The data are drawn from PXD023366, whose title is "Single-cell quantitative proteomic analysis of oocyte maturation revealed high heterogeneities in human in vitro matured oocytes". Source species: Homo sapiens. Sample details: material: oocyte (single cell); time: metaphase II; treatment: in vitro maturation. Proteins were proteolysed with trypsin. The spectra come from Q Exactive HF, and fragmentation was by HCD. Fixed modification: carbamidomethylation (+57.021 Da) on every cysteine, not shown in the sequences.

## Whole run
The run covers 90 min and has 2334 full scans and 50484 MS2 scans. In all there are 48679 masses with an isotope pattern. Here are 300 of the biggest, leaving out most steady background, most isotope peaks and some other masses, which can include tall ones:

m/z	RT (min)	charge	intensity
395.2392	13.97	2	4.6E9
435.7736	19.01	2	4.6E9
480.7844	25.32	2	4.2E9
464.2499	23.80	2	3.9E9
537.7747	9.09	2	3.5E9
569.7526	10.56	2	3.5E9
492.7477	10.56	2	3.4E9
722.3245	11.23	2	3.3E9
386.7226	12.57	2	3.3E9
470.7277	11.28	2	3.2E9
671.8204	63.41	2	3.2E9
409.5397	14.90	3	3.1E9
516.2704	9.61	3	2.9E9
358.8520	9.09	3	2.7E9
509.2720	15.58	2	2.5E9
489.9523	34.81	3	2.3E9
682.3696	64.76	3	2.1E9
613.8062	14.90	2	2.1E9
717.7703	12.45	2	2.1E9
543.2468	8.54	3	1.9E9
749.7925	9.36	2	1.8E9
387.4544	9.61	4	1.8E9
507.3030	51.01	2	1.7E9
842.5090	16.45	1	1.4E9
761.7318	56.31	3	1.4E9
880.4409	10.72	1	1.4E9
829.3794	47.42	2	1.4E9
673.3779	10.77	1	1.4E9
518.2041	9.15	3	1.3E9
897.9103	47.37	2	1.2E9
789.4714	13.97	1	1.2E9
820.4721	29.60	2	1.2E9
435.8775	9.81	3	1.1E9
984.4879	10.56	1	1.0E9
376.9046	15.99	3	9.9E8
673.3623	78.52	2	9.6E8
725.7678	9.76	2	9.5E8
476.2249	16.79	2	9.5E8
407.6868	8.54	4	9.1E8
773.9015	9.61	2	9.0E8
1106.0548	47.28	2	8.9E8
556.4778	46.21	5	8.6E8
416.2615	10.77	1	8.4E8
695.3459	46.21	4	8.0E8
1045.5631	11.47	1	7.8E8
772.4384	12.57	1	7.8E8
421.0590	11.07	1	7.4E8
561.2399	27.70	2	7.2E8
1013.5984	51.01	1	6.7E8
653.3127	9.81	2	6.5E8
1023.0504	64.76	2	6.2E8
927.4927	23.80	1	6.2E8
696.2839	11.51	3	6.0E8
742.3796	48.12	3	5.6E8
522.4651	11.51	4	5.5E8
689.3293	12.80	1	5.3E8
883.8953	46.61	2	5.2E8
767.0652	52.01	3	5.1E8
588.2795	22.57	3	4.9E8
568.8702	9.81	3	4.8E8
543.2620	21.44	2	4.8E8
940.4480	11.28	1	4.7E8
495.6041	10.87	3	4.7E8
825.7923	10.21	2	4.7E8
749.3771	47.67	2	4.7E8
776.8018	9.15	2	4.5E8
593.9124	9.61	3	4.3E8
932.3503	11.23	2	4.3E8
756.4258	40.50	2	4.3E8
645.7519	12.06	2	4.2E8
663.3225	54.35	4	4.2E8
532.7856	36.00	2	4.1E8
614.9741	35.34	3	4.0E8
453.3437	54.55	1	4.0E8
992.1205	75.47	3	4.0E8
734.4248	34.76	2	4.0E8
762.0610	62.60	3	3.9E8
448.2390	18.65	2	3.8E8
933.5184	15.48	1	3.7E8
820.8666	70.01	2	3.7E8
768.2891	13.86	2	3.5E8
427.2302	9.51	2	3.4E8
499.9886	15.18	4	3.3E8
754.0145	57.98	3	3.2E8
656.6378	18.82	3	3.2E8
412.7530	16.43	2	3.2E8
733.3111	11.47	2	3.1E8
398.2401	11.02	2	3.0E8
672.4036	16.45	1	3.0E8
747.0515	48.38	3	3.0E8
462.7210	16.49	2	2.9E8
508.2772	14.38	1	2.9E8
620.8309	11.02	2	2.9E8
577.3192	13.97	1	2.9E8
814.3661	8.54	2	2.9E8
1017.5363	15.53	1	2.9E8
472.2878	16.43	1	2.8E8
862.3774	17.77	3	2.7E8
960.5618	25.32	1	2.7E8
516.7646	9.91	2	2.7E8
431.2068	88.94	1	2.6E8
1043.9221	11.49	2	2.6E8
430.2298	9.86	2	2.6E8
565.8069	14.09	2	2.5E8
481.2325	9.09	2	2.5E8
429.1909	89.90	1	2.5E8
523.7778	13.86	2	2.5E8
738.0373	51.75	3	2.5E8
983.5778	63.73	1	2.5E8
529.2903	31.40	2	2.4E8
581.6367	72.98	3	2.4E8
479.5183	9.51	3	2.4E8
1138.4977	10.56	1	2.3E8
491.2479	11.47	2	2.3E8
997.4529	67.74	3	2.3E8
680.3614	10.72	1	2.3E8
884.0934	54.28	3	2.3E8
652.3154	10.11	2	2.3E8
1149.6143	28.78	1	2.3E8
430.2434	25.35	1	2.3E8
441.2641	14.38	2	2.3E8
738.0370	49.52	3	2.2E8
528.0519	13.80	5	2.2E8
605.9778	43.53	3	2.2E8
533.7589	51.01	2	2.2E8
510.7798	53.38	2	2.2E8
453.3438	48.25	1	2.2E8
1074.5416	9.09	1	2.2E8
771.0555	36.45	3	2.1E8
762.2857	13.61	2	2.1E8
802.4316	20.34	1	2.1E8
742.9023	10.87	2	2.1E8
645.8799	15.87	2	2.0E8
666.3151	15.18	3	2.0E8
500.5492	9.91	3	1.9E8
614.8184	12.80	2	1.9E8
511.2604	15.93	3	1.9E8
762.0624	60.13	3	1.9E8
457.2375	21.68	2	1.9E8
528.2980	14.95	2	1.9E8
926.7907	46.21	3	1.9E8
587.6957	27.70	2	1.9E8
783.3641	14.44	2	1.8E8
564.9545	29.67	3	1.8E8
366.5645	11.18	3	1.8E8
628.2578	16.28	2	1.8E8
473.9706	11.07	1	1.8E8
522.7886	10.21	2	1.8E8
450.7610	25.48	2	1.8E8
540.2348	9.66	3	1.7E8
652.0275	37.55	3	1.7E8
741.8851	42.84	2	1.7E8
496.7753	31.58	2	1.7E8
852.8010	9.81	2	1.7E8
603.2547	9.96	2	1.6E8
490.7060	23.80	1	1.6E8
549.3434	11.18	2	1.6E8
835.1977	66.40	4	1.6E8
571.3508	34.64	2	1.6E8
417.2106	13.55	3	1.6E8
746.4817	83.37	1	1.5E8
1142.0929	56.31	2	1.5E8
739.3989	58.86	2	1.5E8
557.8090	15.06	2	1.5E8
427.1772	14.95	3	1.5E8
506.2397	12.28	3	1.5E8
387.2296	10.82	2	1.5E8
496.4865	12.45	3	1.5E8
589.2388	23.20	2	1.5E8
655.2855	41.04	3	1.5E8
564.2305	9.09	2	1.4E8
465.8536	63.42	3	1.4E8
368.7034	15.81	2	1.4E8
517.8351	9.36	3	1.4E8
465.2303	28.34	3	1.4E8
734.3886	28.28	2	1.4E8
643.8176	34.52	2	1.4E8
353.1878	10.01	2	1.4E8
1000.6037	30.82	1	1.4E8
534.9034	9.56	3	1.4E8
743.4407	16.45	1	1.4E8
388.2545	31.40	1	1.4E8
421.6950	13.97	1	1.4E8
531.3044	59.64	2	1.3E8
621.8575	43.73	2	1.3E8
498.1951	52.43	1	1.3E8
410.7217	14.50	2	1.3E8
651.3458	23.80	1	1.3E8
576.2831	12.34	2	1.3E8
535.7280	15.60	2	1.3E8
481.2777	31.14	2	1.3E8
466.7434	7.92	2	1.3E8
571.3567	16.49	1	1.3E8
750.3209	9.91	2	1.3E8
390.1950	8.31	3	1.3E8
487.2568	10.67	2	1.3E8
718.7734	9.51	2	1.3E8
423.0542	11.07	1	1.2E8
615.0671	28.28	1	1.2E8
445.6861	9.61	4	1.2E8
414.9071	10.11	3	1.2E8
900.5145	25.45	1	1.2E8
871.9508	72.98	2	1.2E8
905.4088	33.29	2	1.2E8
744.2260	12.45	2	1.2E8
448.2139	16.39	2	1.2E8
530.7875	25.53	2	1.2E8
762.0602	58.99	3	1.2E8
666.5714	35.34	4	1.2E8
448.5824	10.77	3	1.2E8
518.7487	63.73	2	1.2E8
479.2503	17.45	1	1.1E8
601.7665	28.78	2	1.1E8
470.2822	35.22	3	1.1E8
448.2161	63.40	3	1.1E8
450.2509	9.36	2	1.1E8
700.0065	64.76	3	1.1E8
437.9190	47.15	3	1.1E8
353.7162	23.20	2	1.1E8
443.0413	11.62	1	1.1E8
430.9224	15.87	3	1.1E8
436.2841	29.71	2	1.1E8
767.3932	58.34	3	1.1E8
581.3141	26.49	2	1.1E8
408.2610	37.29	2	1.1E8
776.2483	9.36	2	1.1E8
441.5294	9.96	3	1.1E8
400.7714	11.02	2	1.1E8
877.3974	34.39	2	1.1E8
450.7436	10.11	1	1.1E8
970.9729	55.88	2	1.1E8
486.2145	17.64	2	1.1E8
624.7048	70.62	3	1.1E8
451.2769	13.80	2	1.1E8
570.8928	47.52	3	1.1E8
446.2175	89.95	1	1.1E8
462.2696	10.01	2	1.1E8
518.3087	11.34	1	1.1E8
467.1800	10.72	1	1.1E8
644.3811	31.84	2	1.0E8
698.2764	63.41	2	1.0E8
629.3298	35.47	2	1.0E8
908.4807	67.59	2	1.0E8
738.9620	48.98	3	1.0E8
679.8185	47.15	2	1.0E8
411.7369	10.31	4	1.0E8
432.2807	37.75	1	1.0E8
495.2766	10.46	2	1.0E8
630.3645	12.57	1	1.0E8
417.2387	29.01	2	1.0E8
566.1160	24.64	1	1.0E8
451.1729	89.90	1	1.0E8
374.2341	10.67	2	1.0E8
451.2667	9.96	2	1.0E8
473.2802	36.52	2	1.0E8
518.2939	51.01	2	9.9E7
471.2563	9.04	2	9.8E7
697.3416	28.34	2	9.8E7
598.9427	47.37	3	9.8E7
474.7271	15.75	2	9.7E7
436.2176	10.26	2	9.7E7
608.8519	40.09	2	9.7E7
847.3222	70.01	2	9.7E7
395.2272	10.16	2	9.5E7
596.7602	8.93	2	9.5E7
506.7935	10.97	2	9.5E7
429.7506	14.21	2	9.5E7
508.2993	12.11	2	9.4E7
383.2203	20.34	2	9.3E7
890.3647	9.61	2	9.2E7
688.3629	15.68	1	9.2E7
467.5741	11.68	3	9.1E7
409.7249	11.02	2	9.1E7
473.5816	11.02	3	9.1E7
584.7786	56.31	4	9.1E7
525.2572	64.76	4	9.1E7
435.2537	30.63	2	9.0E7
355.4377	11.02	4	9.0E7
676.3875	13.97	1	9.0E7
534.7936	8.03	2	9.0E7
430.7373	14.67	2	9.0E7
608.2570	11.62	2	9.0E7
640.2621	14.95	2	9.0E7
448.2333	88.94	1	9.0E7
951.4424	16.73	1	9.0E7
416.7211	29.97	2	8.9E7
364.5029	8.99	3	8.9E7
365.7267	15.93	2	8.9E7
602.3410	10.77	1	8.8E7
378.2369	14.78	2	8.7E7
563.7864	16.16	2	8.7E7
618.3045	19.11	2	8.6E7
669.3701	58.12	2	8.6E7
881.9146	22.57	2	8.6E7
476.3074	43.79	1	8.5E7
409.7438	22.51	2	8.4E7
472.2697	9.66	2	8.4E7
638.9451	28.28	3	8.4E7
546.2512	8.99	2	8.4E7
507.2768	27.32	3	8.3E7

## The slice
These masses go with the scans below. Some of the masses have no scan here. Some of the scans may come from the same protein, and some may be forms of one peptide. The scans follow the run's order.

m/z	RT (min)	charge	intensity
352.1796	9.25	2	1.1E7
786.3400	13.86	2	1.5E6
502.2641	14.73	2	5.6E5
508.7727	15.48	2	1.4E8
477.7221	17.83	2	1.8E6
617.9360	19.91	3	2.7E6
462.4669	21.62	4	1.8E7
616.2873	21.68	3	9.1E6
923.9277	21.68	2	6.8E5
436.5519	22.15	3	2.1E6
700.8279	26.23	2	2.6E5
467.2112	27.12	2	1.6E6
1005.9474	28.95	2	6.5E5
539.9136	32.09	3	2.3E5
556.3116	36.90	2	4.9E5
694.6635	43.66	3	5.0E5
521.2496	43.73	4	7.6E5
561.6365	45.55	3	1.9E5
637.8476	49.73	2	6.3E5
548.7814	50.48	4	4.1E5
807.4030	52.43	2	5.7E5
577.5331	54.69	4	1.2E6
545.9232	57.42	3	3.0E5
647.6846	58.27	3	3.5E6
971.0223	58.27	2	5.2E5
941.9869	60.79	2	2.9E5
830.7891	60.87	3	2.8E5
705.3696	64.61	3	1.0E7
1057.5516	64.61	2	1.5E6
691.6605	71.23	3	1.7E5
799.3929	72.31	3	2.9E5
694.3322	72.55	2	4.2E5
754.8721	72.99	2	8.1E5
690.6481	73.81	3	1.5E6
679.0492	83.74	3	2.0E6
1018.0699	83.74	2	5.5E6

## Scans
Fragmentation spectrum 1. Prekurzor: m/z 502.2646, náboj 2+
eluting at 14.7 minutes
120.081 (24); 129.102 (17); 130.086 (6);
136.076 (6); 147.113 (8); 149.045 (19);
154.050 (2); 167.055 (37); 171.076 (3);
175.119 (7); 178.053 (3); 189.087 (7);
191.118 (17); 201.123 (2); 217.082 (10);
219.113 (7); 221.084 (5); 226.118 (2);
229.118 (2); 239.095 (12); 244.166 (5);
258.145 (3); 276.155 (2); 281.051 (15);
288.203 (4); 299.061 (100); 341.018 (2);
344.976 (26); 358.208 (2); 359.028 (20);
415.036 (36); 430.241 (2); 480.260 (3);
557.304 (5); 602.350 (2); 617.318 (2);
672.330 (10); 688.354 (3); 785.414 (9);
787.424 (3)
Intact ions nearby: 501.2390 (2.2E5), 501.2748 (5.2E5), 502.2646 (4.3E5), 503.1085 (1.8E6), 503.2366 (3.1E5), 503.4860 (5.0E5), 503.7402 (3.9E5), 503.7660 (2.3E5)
ID: AFLDAQNPK (confidence 99%)
Protein: Rho guanine nucleotide exchange factor TIAM1 (TIAM1, Q13009)
Assignments: 120.081 [imm. F], 129.102 [y1-18], 130.086 [y1-17], 147.113 [y1], 191.118 [a2], 219.113 [b2], 244.166 [y2], 358.208 [y3], 557.304 [y5], 672.330 [y6], 785.414 [y7]

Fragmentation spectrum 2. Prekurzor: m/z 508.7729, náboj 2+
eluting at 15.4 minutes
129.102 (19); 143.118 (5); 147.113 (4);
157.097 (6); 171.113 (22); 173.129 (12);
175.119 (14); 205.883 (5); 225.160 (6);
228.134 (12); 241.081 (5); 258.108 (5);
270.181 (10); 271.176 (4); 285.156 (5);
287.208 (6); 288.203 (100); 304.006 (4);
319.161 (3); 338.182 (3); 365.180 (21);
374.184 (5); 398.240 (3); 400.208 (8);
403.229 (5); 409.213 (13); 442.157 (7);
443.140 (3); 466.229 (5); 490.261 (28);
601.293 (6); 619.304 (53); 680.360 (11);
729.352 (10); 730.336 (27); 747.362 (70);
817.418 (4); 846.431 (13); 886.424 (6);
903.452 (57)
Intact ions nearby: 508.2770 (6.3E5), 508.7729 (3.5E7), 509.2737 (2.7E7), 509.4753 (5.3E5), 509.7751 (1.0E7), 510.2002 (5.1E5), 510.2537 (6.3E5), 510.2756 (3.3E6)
ID: LGVQESDLR (confidence 99%)
Protein: NACHT, LRR and PYD domains-containing protein 2 (NLRP2, Q9NX02) (or a close relative)
Assignments: 129.102 [int GV-28], 143.118 [a2], 157.097 [int GV], 171.113 [b2], 175.119 [y1], 228.134 [int VQ], 258.108 [int QE], 270.181 [b3], 271.176 [y2-17], 285.156 [int GVQ], 288.203 [y2], 365.180 [y6-18^2], 374.184 [y6^2], 398.240 [b4], 403.229 [y3], 490.261 [y4], 601.293 [y5-18], 619.304 [y5], 730.336 [y6-17], 747.362 [y6], 846.431 [y7], 886.424 [y8-17], 903.452 [y8]

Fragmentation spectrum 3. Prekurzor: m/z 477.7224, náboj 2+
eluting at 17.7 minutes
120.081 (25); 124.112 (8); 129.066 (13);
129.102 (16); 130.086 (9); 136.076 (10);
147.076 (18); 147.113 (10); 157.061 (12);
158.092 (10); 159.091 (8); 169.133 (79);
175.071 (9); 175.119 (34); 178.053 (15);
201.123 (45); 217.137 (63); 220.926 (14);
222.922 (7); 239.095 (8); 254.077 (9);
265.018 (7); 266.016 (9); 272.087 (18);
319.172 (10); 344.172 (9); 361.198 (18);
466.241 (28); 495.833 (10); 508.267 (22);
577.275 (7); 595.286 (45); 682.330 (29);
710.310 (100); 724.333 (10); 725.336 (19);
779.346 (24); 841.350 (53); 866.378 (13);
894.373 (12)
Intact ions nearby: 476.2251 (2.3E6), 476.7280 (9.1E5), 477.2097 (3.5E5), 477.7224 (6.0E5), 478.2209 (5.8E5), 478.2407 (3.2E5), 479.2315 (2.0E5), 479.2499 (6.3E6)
ID: IMDEFGSR (confidence 99%)
Protein: Tubulin--tyrosine ligase-like protein 12 (TTLL12, Q14166)
Assignments: 120.081 [imm. F], 158.092 [y1-17], 175.119 [y1], 217.137 [a2], 319.172 [y3], 466.241 [y4], 577.275 [y5-18], 595.286 [y5], 710.310 [y6], 841.350 [y7]

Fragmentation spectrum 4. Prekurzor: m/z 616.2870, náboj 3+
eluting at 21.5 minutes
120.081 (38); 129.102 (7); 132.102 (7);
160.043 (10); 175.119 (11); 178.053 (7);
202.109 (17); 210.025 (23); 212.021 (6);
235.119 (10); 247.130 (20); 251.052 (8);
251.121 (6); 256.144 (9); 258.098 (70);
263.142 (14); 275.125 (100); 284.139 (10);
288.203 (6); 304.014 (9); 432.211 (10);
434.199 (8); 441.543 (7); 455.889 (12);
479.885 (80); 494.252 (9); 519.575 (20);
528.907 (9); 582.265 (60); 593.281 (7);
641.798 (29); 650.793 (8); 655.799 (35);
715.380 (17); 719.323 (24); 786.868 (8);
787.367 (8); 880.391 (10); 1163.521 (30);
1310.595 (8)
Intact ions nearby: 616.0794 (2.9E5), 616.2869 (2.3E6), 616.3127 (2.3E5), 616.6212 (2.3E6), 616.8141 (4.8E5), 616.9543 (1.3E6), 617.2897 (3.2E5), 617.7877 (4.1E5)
ID: HHPWAERPSSHDFMI (confidence 90%)
Protein: NACHT, LRR and PYD domains-containing protein 2 (NLRP2, Q9NX02)
Assignments: 120.081 [imm. F], 132.102 [y1], 247.130 [a2], 263.142 [y2], 275.125 [b2], 593.281 [b10^2], 719.323 [b12^2], 786.868 [y13^2], 787.367 [y13^2+i]

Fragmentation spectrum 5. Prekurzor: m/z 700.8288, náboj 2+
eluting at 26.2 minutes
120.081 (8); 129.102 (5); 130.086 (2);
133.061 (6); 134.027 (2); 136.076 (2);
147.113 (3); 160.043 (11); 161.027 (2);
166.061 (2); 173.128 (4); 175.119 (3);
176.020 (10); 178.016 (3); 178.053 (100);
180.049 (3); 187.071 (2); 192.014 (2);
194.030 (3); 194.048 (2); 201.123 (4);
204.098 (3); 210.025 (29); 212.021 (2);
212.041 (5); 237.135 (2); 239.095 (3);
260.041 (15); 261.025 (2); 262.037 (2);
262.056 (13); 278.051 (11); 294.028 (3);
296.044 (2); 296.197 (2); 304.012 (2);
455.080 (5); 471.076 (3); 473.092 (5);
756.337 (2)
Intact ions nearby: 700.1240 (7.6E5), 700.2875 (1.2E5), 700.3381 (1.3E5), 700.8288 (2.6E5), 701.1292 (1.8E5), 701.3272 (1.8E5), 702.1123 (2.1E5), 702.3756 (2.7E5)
ID: LSLENCHLTEAN (confidence 55%)
Protein: NACHT, LRR and PYD domains-containing protein 2 (NLRP2, Q9NX02), if the peptide is right
Assignments: 133.061 [y1], 173.128 [a2], 187.071 [y2-17], 201.123 [b2], 204.098 [y2], 296.197 [b3-18]

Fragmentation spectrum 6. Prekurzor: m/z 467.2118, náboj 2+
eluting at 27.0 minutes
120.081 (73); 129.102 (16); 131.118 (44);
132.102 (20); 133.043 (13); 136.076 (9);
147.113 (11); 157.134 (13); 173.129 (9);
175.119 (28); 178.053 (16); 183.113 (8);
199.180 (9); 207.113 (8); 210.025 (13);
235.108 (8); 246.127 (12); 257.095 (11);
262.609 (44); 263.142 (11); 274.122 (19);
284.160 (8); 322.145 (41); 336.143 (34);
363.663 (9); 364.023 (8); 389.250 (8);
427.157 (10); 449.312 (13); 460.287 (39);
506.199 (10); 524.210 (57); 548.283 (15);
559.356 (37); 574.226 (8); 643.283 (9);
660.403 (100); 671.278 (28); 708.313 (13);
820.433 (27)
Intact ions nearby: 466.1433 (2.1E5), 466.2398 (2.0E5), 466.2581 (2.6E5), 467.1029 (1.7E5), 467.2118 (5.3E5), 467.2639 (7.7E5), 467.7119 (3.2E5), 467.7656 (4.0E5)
ID: PSSHDFMI (confidence 30%)
Protein: NACHT, LRR and PYD domains-containing protein 2 (NLRP2, Q9NX02), if the peptide is right
Assignments: 120.081 [imm. F], 132.102 [y1], 262.609 [b5^2], 263.142 [y2], 336.143 [b6^2], 427.157 [int SSHD], 506.199 [b5-18], 524.210 [b5], 643.283 [a6], 671.278 [b6]

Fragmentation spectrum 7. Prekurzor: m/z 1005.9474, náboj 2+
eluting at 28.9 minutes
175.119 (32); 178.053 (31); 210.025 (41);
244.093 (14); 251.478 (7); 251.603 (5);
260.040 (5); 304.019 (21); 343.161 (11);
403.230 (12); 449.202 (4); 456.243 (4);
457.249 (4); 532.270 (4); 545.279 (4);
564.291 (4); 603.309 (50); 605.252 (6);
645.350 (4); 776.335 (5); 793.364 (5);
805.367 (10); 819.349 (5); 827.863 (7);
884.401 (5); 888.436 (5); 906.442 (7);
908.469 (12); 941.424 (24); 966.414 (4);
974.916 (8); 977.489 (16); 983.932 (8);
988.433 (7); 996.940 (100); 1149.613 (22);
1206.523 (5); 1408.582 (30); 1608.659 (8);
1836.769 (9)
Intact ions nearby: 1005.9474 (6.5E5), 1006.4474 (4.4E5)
ID: ENLPENVTASESDAEVER plus a sodium ion in place of a proton (+21.982 Da), site not determined (confidence 90%)
Protein: NACHT, LRR and PYD domains-containing protein 2 (NLRP2, Q9NX02)
Assignments: 175.119 [y1], 244.093 [b2], 403.230 [y3], 532.270 [y4], 603.309 [y5], 605.252 [b5], 805.367 [y7], 819.349 [y15-17^2], 827.863 [y15^2], 884.401 [y16^2], 941.424 [y17^2], 996.940 [precursor-18^2], 1206.523 [b11], 1408.582 [b13], 1608.659 [b15], 1836.769 [b17]

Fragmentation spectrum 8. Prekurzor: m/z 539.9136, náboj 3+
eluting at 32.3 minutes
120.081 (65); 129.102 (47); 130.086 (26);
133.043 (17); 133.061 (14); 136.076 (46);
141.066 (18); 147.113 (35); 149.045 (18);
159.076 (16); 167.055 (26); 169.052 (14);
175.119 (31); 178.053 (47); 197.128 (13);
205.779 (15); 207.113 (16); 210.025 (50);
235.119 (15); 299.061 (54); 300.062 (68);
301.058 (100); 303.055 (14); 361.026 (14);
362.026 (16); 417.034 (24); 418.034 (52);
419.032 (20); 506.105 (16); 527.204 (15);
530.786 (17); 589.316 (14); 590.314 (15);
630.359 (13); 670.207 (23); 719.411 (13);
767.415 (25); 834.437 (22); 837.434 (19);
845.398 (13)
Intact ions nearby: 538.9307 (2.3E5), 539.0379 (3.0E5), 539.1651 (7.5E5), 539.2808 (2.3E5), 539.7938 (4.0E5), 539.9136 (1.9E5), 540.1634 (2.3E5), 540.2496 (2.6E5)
ID: HPDCCLDSLCLVK via the M+1 peak (confidence 90%)
Protein: NACHT, LRR and PYD domains-containing protein 4 (NLRP4, Q96MN2)
Assignments: 129.102 [y1-18], 130.086 [y1-17], 133.043 [imm. C(cam)], 147.113 [y1], 235.119 [b2], 670.207 [b5], 719.411 [y6], 834.437 [y7]

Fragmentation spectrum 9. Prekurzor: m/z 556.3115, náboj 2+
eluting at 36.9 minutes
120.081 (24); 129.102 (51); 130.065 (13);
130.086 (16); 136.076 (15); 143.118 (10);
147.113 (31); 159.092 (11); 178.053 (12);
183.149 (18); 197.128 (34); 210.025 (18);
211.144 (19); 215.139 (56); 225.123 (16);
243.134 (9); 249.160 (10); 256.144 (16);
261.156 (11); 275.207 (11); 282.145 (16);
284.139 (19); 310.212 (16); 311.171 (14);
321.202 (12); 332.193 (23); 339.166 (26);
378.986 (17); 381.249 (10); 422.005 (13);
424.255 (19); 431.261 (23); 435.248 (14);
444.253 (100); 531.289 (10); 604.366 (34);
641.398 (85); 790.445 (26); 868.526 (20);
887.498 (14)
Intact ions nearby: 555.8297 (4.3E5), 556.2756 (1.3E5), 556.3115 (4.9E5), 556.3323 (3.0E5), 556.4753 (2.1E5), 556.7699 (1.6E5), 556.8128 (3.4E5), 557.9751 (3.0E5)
ID: [Gln->pyro-Glu]-QIPWTEVKK (confidence 99%)
Protein: NACHT, LRR and PYD domains-containing protein 4 (NLRP4, Q96MN2)
Assignments: 129.102 [y1-18], 130.086 [y1-17], 147.113 [y1], 159.092 [imm. W], 197.128 [a2], 225.123 [b2], 275.207 [y2], 435.248 [y7-18^2], 444.253 [y7^2], 604.366 [y5], 790.445 [y6], 887.498 [y7]
Another precursor seems to contribute: ELGGIPIVANK (2+, m/z 555.83): 243.134 [b2], 261.156 [y2], 332.193 [y3], 431.261 [y4], 641.398 [y6], 868.526 [y9]

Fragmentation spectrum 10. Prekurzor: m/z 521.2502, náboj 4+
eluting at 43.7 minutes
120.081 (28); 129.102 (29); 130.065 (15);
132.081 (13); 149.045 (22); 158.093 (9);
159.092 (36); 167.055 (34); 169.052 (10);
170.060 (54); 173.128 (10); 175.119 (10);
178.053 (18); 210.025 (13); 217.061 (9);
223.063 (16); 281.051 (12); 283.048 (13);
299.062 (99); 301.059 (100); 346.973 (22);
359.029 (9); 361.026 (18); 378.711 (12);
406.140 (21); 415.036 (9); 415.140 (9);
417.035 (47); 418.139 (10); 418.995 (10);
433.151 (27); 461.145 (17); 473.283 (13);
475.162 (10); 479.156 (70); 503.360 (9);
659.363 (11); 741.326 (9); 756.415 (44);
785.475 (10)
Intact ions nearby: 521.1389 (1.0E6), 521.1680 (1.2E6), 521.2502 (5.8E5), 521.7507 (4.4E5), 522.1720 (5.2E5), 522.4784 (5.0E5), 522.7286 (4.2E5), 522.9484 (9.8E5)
ID: WGEDNHWICKPWNLAR (confidence 90%)
Protein: Tubulin--tyrosine ligase-like protein 12 (TTLL12, Q14166)
Assignments: 158.093 [y1-17], 159.092 [imm. W], 175.119 [y1], 378.711 [y6^2], 473.283 [y4], 659.363 [y5], 756.415 [y6]

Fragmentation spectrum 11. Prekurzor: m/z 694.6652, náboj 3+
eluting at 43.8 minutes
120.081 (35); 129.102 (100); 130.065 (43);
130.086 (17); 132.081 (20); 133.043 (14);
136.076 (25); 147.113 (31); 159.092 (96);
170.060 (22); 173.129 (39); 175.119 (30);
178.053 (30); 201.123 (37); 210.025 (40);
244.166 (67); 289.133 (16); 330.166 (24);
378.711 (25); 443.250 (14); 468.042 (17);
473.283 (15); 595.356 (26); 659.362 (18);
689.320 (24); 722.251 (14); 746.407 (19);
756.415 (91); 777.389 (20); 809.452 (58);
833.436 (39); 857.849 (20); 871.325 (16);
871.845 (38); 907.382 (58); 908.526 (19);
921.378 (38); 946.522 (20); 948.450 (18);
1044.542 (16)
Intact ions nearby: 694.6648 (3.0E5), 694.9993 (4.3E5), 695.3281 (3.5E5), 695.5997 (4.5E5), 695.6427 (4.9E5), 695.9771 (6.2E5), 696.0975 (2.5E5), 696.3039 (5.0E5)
The same neutral mass as scan 10, at another charge and at about the same time. The peaks in common include that scan's y1, y4, y5, y6 and y6^2.
ID: WGEDNHWICKPWNLAR (confidence 90%)
Protein: Tubulin--tyrosine ligase-like protein 12 (TTLL12, Q14166)
Assignments: 133.043 [imm. C(cam)], 159.092 [imm. W], 175.119 [y1], 378.711 [y6^2], 473.283 [y4], 659.362 [y5], 722.251 [b6-17], 756.415 [y6], 948.450 [y15^2], 1044.542 [y8]

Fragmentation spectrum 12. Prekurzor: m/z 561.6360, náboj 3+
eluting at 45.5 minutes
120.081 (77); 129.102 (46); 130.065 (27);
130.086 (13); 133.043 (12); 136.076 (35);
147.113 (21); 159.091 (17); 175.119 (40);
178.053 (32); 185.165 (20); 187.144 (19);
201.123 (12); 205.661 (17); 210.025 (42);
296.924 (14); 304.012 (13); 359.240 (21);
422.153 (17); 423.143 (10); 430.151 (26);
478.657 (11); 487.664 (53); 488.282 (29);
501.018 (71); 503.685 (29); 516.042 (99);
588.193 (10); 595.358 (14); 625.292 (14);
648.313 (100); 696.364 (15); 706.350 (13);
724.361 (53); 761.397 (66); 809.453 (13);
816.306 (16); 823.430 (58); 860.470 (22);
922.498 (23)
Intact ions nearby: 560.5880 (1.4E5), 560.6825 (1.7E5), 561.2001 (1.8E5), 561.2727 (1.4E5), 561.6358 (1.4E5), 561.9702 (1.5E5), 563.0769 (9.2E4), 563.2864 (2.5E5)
ID: TLDHTGVVVLCEALR (confidence 99%)
Protein: NACHT, LRR and PYD domains-containing protein 4 (NLRP4, Q96MN2)
Assignments: 133.043 [imm. C(cam)], 175.119 [y1], 187.144 [a2], 359.240 [y3], 488.282 [y4], 625.292 [b6], 648.313 [y5], 696.364 [a7], 706.350 [b7-18], 724.361 [b7], 761.397 [y6], 823.430 [b8], 860.470 [y7], 922.498 [b9]

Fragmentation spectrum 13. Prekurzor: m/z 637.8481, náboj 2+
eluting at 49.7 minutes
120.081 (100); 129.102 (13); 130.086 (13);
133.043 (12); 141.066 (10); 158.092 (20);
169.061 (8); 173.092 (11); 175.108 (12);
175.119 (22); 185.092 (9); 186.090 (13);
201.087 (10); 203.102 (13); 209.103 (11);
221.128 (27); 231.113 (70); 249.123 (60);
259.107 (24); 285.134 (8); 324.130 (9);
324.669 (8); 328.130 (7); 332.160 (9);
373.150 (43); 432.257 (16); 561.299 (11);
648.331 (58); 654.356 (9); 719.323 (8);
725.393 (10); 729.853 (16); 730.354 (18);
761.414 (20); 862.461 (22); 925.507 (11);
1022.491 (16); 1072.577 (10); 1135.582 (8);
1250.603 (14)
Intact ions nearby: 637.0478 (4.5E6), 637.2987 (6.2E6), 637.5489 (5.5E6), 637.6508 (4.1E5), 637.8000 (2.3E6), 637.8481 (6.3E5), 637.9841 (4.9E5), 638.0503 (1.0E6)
ID: TTFSLAHELQK (confidence 70%)
Protein: NACHT, LRR and PYD domains-containing protein 2 (NLRP2, Q9NX02), if the peptide is right
Assignments: 120.081 [imm. F], 129.102 [y1-18], 130.086 [y1-17], 175.108 [a2], 185.092 [b2-18], 203.102 [b2], 332.160 [b3-18], 654.356 [y5], 725.393 [y6], 925.507 [y8], 1072.577 [y9]

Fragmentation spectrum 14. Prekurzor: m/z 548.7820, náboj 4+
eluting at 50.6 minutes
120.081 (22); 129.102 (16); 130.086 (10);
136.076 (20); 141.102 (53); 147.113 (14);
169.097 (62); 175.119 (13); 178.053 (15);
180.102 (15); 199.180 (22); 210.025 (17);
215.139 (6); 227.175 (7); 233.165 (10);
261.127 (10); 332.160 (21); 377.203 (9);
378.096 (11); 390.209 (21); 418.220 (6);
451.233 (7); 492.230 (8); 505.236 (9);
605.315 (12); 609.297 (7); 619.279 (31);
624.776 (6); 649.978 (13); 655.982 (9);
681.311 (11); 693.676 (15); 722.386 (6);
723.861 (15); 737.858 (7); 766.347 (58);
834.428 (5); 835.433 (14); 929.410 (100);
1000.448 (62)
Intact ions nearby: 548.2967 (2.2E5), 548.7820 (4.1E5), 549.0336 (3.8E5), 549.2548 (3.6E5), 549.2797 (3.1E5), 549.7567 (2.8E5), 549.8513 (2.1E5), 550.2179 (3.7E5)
ID: LLEEIEEKNPQLIIDTEK and a calcium ion in place of two protons (+37.947 Da), position not fixed by the fragments (confidence 40%)
Protein: NACHT, LRR and PYD domains-containing protein 2 (NLRP2, Q9NX02), if the peptide is right
Assignments: 129.102 [y1-18], 130.086 [y1-17], 147.113 [y1], 180.102 [y3-18^2], 199.180 [a2], 227.175 [b2], 377.203 [y3], 492.230 [y4], 605.315 [y5], 655.982 [y16^3], 681.311 [b11^2], 693.676 [y17^3], 737.858 [b12^2]

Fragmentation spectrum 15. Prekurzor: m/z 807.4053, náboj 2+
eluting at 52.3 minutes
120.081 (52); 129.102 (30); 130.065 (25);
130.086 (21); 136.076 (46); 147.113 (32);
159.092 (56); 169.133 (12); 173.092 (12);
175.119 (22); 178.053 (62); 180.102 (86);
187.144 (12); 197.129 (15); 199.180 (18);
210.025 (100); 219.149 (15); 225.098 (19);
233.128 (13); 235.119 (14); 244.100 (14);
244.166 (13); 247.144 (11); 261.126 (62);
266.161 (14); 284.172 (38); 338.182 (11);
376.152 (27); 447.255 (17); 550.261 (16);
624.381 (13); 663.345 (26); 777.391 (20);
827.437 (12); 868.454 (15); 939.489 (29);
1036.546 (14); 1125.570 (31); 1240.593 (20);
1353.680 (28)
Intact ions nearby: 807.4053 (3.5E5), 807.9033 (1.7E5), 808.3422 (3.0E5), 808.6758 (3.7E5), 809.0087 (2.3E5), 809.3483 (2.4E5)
ID: LM[Oxidation]LDWAEDNLIHK (confidence 99%)
Protein: NACHT, LRR and PYD domains-containing protein 2 (NLRP2, Q9NX02)
Assignments: 129.102 [y1-18], 130.086 [y1-17], 147.113 [y1], 159.092 [imm. W], 197.129 [b2-64], 261.126 [b2], 266.161 [y2-18], 284.172 [y2], 376.152 [int M[Oxidation]LD], 624.381 [y5], 868.454 [y7], 939.489 [y8], 1125.570 [y9], 1240.593 [y10], 1353.680 [y11]

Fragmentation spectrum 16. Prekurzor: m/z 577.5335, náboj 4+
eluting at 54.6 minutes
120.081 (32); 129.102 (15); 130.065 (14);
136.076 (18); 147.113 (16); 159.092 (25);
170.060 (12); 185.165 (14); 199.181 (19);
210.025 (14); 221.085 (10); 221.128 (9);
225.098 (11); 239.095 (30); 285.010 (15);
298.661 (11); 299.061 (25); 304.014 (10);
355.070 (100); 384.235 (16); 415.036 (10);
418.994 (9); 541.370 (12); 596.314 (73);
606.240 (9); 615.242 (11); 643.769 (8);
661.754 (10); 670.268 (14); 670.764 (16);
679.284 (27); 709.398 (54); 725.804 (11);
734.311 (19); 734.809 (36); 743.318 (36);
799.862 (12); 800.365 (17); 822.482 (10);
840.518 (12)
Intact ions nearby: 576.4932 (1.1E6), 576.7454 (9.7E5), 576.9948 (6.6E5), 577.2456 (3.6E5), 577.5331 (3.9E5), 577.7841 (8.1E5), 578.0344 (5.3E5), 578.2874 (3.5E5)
ID: LRNPDLIQAGYYSFGLANEK and a calcium ion in place of two protons (+37.947 Da), position not fixed by the fragments (confidence 40%)
Protein: NACHT, LRR and PYD domains-containing protein 2 (NLRP2, Q9NX02), if the peptide is right
Assignments: 120.081 [imm. F], 129.102 [y1-18], 136.076 [imm. Y], 147.113 [y1], 298.661 [b5^2], 384.235 [b3], 596.314 [b5], 643.769 [y11^2], 679.284 [y12^2], 709.398 [b6], 734.311 [y13-18^2], 734.809 [y13-17^2], 743.318 [y13^2], 799.862 [y14^2], 800.365 [y14^2+i], 822.482 [b7]

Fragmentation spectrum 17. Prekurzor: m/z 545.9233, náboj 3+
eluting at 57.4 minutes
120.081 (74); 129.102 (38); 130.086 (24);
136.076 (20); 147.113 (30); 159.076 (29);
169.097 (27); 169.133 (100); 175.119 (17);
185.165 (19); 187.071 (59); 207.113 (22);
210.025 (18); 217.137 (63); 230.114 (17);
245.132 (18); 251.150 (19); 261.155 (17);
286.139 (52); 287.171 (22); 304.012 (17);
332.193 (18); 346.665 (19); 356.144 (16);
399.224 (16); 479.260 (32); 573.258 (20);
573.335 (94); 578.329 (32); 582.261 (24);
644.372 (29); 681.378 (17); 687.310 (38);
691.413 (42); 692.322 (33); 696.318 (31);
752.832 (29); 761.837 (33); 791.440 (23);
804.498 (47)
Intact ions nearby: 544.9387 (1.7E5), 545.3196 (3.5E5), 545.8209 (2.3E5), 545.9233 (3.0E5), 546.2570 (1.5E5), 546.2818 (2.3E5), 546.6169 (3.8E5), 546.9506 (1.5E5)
ID: LMLDWAEDNLIHK with a calcium ion in place of two protons (+37.947 Da) (unlocalised) (confidence 40%)
Protein: NACHT, LRR and PYD domains-containing protein 2 (NLRP2, Q9NX02), if the peptide is right
Assignments: 129.102 [y1-18], 130.086 [y1-17], 147.113 [y1], 217.137 [a2], 245.132 [b2], 573.258 [y9-18^2], 582.261 [y9^2], 687.310 [y11-18^2], 696.318 [y11^2], 752.832 [y12-18^2], 761.837 [y12^2]

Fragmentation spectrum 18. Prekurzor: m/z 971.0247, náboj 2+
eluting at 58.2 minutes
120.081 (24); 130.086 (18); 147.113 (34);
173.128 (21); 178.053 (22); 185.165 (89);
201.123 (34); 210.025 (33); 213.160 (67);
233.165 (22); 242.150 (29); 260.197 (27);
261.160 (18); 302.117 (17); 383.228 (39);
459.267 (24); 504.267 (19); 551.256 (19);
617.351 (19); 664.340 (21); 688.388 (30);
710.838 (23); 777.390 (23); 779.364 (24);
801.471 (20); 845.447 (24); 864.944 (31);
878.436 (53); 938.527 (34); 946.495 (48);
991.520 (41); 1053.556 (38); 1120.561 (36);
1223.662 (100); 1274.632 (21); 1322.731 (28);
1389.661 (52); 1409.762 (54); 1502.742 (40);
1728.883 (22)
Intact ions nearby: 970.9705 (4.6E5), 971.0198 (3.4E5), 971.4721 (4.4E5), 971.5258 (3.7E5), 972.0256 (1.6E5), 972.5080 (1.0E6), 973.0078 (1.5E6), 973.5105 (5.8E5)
ID: VISTMSVGIDHLALDEIK (confidence 99%)
Protein: Glyoxylate reductase/hydroxypyruvate reductase (GRHPR, Q9UBQ7)
Assignments: 130.086 [y1-17], 147.113 [y1], 173.128 [int IS-28], 185.165 [a2], 201.123 [int IS], 213.160 [b2], 260.197 [y2], 383.228 [b4-18], 504.267 [y4], 617.351 [y5], 688.388 [y6], 801.471 [y7], 864.944 [y16^2], 938.527 [y8], 1053.556 [y9], 1223.662 [y11], 1322.731 [y12], 1409.762 [y13], 1728.883 [y16]

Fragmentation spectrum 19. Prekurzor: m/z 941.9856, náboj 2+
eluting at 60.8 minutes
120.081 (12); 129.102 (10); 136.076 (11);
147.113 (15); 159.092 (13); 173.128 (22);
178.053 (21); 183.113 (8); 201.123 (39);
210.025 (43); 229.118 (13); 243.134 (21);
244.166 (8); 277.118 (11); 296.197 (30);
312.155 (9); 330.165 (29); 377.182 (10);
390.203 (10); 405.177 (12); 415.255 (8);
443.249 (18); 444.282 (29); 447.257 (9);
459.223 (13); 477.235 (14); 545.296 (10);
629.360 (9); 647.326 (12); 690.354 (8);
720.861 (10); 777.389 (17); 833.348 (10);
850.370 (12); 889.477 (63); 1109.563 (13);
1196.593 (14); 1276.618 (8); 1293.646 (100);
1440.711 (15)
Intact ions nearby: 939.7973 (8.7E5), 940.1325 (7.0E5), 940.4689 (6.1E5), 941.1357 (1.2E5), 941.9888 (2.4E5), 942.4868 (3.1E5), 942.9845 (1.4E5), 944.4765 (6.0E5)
ID: LSLEFPSGYPYNAPTVK (confidence 98%)
Protein: Ubiquitin-conjugating enzyme E2 C (UBE2C, O00762)
Assignments: 120.081 [imm. F], 129.102 [y1-18], 136.076 [imm. Y], 147.113 [y1], 173.128 [a2], 183.113 [b2-18], 201.123 [b2], 243.134 [int LE], 277.118 [int EF], 296.197 [b3-18], 312.155 [int SLE-18], 330.165 [int SLE], 390.203 [int LEF], 405.177 [int PSGY], 415.255 [a4], 443.249 [b4], 444.282 [y4], 477.235 [int SLEF], 629.360 [y6], 647.326 [y12^2], 720.861 [y13^2], 889.477 [y8], 1109.563 [y10], 1196.593 [y11], 1276.618 [y12-17], 1293.646 [y12], 1440.711 [y13]

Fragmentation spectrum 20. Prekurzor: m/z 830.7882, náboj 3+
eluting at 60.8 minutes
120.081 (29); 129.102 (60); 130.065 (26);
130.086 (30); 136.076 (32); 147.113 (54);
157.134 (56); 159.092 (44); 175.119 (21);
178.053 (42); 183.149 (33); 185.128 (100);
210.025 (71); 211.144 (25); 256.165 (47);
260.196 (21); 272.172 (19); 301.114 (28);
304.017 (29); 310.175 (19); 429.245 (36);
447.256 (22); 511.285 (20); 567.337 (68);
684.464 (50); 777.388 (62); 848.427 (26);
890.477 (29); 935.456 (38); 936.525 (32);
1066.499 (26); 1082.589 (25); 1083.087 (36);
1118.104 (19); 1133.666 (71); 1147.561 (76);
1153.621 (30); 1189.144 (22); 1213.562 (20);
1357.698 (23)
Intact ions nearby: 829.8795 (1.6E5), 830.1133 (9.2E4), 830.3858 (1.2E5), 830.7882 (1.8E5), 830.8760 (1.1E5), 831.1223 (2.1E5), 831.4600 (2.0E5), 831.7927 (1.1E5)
ID: IAAAGLDVTSPEPLPTNHPLLTLK plus a sodium ion in place of a proton (+21.982 Da), site not determined (confidence 40%)
Protein: Glyoxylate reductase/hydroxypyruvate reductase (GRHPR, Q9UBQ7), if the peptide is right
Assignments: 129.102 [y1-18], 130.086 [y1-17], 147.113 [y1], 157.134 [a2], 183.149 [int PL-28], 185.128 [b2], 211.144 [int PL], 256.165 [b3], 260.196 [y2], 567.337 [y10^2], 684.464 [y6], 1082.589 [y20^2], 1083.087 [y20^2+i], 1118.104 [y21^2], 1133.666 [y10], 1147.561 [b12], 1153.621 [y22^2], 1189.144 [y23^2], 1357.698 [b14]

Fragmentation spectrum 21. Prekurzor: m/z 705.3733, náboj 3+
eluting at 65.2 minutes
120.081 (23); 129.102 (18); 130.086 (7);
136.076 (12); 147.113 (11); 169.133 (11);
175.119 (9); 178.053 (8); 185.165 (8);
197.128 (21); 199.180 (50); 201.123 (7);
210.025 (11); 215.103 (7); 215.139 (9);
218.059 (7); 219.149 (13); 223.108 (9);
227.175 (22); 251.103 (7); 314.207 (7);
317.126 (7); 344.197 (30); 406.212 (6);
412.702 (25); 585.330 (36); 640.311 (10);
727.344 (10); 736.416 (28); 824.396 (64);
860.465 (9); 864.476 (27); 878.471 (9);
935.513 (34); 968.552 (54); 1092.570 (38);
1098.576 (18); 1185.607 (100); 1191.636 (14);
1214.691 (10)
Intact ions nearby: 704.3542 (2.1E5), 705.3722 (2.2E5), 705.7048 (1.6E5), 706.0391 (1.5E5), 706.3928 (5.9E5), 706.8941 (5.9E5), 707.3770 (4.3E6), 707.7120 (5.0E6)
ID: EISLHLNAVDVVPSSFCVK (confidence 90%)
Protein: NACHT, LRR and PYD domains-containing protein 2 (NLRP2, Q9NX02)
Assignments: 120.081 [imm. F], 129.102 [y1-18], 130.086 [y1-17], 147.113 [y1], 215.139 [a2], 314.207 [int ISL], 406.212 [y3], 412.702 [y7^2], 640.311 [y5], 727.344 [y6], 824.396 [y7], 860.465 [b8-18], 878.471 [b8], 1092.570 [b10], 1191.636 [b11]

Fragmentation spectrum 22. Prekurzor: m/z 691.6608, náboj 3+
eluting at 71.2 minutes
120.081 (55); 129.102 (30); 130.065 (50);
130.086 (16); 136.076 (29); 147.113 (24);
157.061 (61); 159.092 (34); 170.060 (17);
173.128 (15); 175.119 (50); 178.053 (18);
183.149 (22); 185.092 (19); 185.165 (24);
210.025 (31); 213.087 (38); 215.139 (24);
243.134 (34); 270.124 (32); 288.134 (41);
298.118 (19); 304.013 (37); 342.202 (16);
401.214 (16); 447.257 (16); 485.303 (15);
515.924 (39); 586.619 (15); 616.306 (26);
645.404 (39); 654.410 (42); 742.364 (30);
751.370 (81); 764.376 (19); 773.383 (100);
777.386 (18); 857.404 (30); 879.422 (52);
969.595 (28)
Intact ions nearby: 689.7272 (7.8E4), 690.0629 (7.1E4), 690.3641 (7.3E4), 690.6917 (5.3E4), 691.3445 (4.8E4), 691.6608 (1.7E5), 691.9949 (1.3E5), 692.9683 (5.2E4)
ID: EWPDPAAPITEIVSQPER with a calcium ion in place of two protons (+37.947 Da); the site is not settled (confidence 40%)
Protein: NACHT, LRR and PYD domains-containing protein 4 (NLRP4, Q96MN2), if the peptide is right
Assignments: 159.092 [imm. W], 175.119 [y1], 288.134 [a2], 298.118 [b2-18], 401.214 [y3], 586.619 [y16^3], 616.306 [y5], 764.376 [y14-18^2], 773.383 [y14^2], 879.422 [y16^2]

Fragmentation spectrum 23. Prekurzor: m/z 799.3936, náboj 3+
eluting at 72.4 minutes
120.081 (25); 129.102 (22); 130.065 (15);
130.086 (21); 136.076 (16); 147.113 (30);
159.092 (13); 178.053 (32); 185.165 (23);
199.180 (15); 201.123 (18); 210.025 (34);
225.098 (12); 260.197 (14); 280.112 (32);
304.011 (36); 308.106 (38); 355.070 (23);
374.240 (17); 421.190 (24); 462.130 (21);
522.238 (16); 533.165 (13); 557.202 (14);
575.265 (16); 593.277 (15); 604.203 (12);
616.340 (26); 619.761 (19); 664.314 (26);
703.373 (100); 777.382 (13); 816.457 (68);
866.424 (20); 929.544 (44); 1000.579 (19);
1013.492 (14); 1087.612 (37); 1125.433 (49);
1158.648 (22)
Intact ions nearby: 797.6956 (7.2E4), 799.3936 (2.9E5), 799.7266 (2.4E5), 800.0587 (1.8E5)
ID: CFITAAGCEDLASALISNQNLK (confidence 99%)
Protein: NACHT, LRR and PYD domains-containing protein 4 (NLRP4, Q96MN2)
Assignments: 120.081 [imm. F], 129.102 [y1-18], 130.086 [y1-17], 147.113 [y1], 201.123 [int IS], 260.197 [y2], 280.112 [a2], 308.106 [b2], 374.240 [y3], 421.190 [b3], 462.130 [int GCED], 522.238 [b4], 575.265 [b5-18], 593.277 [b5], 616.340 [y5], 664.314 [b6], 703.373 [y6], 816.457 [y7], 929.544 [y8], 1000.579 [y9], 1087.612 [y10], 1125.433 [b10], 1158.648 [y11]

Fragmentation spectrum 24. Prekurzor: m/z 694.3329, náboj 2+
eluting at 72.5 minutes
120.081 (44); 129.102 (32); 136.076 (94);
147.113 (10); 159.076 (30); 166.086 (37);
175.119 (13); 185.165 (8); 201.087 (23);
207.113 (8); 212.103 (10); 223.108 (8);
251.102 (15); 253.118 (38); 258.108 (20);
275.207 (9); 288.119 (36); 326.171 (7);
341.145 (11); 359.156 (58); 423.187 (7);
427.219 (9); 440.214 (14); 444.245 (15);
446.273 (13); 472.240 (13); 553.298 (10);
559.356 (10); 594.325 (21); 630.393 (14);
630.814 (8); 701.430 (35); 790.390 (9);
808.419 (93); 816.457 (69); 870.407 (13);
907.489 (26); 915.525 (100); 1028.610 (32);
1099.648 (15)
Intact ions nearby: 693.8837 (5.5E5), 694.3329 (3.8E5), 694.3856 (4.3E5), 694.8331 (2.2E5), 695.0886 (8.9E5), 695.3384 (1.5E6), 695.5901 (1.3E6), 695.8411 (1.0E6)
ID: NPDLIQAGYYSF (confidence 85%)
Protein: NACHT, LRR and PYD domains-containing protein 2 (NLRP2, Q9NX02)
Assignments: 120.081 [imm. F], 136.076 [imm. Y], 166.086 [y1], 212.103 [b2], 253.118 [y2], 326.171 [int PDL], 423.187 [b4-17], 440.214 [b4], 553.298 [b5]

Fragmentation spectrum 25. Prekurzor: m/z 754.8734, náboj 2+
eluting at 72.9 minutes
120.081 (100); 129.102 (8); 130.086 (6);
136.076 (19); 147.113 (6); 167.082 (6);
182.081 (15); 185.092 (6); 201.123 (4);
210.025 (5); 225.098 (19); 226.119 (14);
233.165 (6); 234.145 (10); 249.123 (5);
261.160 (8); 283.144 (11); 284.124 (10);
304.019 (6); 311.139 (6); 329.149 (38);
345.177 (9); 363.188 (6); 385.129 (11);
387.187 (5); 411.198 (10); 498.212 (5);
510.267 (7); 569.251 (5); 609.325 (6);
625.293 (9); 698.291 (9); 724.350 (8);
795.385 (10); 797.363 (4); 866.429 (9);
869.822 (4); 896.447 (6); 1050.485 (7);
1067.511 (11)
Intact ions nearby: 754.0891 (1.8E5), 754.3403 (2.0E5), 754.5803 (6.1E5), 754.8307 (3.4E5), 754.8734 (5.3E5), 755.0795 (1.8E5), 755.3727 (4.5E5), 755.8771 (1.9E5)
ID: GNPQGQVDSLAIFY (confidence 60%)
Protein: NACHT, LRR and PYD domains-containing protein 4 (NLRP4, Q96MN2), if the peptide is right
Assignments: 120.081 [imm. F], 136.076 [imm. Y], 182.081 [y1], 201.123 [int SL], 226.119 [int PQ], 233.165 [int IF-28], 261.160 [int IF], 311.139 [y2-18], 329.149 [y2], 387.187 [int DSLA], 411.198 [int PQGQ], 510.267 [int PQGQV], 625.293 [int PQGQVD], 1050.485 [b11-17], 1067.511 [b11]

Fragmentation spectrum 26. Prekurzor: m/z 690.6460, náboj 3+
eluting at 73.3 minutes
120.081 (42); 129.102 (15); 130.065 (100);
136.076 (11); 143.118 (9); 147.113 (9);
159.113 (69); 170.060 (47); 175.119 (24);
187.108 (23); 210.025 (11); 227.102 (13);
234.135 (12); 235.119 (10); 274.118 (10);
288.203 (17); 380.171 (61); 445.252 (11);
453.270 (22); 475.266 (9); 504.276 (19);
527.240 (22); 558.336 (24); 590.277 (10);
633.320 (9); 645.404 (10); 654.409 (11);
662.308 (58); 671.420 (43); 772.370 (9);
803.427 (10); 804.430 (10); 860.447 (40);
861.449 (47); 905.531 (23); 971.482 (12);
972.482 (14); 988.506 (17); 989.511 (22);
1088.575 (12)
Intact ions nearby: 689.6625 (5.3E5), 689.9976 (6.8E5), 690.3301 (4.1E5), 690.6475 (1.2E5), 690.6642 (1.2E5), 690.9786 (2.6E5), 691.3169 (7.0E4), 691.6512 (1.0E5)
ID: DWPELQDDIPHILAQAR with an iron(III) ion in place of three protons (+52.911 Da); the site is not settled (confidence 40%)
Protein: NACHT, LRR and PYD domains-containing protein 2 (NLRP2, Q9NX02), if the peptide is right
Assignments: 175.119 [y1], 274.118 [a2], 445.252 [y4], 453.270 [y8^2], 558.336 [y5], 590.277 [y15^3], 671.420 [y6], 905.531 [y8]

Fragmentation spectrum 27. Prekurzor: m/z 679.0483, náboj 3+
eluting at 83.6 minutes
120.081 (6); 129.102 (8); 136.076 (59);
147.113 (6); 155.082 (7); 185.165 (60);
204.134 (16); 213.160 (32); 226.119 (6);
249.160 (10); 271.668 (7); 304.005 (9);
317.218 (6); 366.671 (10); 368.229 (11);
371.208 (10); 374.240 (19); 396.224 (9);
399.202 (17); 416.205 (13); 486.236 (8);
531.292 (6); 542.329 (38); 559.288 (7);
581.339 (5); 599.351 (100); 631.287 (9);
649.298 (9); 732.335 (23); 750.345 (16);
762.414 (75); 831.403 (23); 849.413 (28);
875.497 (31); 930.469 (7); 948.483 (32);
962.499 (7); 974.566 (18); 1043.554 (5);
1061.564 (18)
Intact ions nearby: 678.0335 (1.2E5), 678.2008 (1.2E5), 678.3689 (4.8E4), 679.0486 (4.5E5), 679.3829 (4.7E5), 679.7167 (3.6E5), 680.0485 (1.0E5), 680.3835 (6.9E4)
ID: VLPGPFSYTVVLYGPAGLGK (confidence 99%)
Protein: NACHT, LRR and PYD domains-containing protein 2 (NLRP2, Q9NX02)
Assignments: 120.081 [imm. F], 129.102 [y1-18], 136.076 [imm. Y], 147.113 [y1], 155.082 [int PG], 185.165 [a2], 204.134 [y2], 213.160 [b2], 226.119 [int GPA], 271.668 [y6^2], 317.218 [y3], 374.240 [y4], 396.224 [int PAGLG], 399.202 [int PGPF], 486.236 [int PGPFS], 542.329 [y6], 599.351 [y7], 649.298 [int PGPFSY], 762.414 [y8], 875.497 [y9], 962.499 [b9], 974.566 [y10], 1043.554 [b10-18], 1061.564 [b10]

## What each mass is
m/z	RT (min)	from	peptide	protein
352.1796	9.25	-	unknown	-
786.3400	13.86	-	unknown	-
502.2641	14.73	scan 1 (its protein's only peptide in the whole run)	AFLDAQNPK	TIAM1 (rests on one peptide)
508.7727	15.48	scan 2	LGVQESDLR	NLRP2 (or a close relative)
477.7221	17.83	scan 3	IMDEFGSR	TTLL12
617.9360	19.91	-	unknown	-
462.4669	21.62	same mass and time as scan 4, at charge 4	HHPWAERPSSHDFMI	NLRP2
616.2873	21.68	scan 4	HHPWAERPSSHDFMI	NLRP2
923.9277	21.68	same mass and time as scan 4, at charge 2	HHPWAERPSSHDFMI	NLRP2
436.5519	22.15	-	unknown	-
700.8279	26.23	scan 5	LSLENCHLTEAN (uncertain)	NLRP2, if the peptide is right
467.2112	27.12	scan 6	PSSHDFMI (only a guess)	NLRP2, if the peptide is right
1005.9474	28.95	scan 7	ENLPENVTASESDAEVER, carrying a sodium ion in place of a proton (+21.982 Da) at an undetermined site	NLRP2
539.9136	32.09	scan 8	HPDCCLDSLCLVK via the M+1 peak	NLRP4
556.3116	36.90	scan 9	[Gln->pyro-Glu]-QIPWTEVKK	NLRP4
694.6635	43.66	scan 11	WGEDNHWICKPWNLAR	TTLL12
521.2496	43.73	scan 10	WGEDNHWICKPWNLAR	TTLL12
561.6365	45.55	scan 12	TLDHTGVVVLCEALR	NLRP4
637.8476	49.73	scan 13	TTFSLAHELQK (uncertain)	NLRP2, if the peptide is right
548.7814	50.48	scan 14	LLEEIEEKNPQLIIDTEK with a calcium ion in place of two protons (+37.947 Da); the site is not settled (only a guess)	NLRP2, if the peptide is right
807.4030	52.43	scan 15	LM[Oxidation]LDWAEDNLIHK	NLRP2
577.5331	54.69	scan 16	LRNPDLIQAGYYSFGLANEK + a calcium ion in place of two protons (+37.947 Da) (site open) (only a guess)	NLRP2, if the peptide is right
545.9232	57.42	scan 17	LMLDWAEDNLIHK plus a calcium ion in place of two protons (+37.947 Da), site not determined (only a guess)	NLRP2, if the peptide is right
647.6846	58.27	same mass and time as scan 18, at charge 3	VISTMSVGIDHLALDEIK	GRHPR
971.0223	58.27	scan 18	VISTMSVGIDHLALDEIK	GRHPR
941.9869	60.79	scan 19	LSLEFPSGYPYNAPTVK	UBE2C
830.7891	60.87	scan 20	IAAAGLDVTSPEPLPTNHPLLTLK with a sodium ion in place of a proton (+21.982 Da); the site is not settled (only a guess)	GRHPR, if the peptide is right
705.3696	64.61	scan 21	EISLHLNAVDVVPSSFCVK	NLRP2
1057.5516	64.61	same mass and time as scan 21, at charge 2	EISLHLNAVDVVPSSFCVK	NLRP2
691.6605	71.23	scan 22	EWPDPAAPITEIVSQPER and a calcium ion in place of two protons (+37.947 Da), position not fixed by the fragments (only a guess)	NLRP4, if the peptide is right
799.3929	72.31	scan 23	CFITAAGCEDLASALISNQNLK	NLRP4
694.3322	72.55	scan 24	NPDLIQAGYYSF	NLRP2
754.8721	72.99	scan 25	GNPQGQVDSLAIFY (uncertain)	NLRP4, if the peptide is right
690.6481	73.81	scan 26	DWPELQDDIPHILAQAR with an iron(III) ion in place of three protons (+52.911 Da); the site is not settled (only a guess)	NLRP2, if the peptide is right
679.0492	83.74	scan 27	VLPGPFSYTVVLYGPAGLGK	NLRP2
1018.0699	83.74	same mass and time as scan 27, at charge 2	VLPGPFSYTVVLYGPAGLGK	NLRP2

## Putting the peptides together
- Scans 2, 4, 7, 15, 21, 24 and 27: 7 peptides of NACHT, LRR and PYD domains-containing protein 2 (NLRP2, Q9NX02). These scans cover residues 200-219, 226-238, 473-481, 547-558, 627-645, 660-677 and 1048-1062 of its 1062 residues. 1 of the peptides could also come from a close relative. Scans 5, 6, 13, 14, 16, 17 and 26 may belong here too.
- Scans 3, 10 and 11: 2 peptides of Tubulin--tyrosine ligase-like protein 12 (TTLL12, Q14166). These scans cover residues 193-200 and 410-425 of its 644 residues.
- Scans 8, 9, 12 and 23: 4 peptides of NACHT, LRR and PYD domains-containing protein 4 (NLRP4, Q96MN2). These scans cover residues 41-49, 833-867 and 932-946 of its 994 residues. Scans 22 and 25 may belong here too.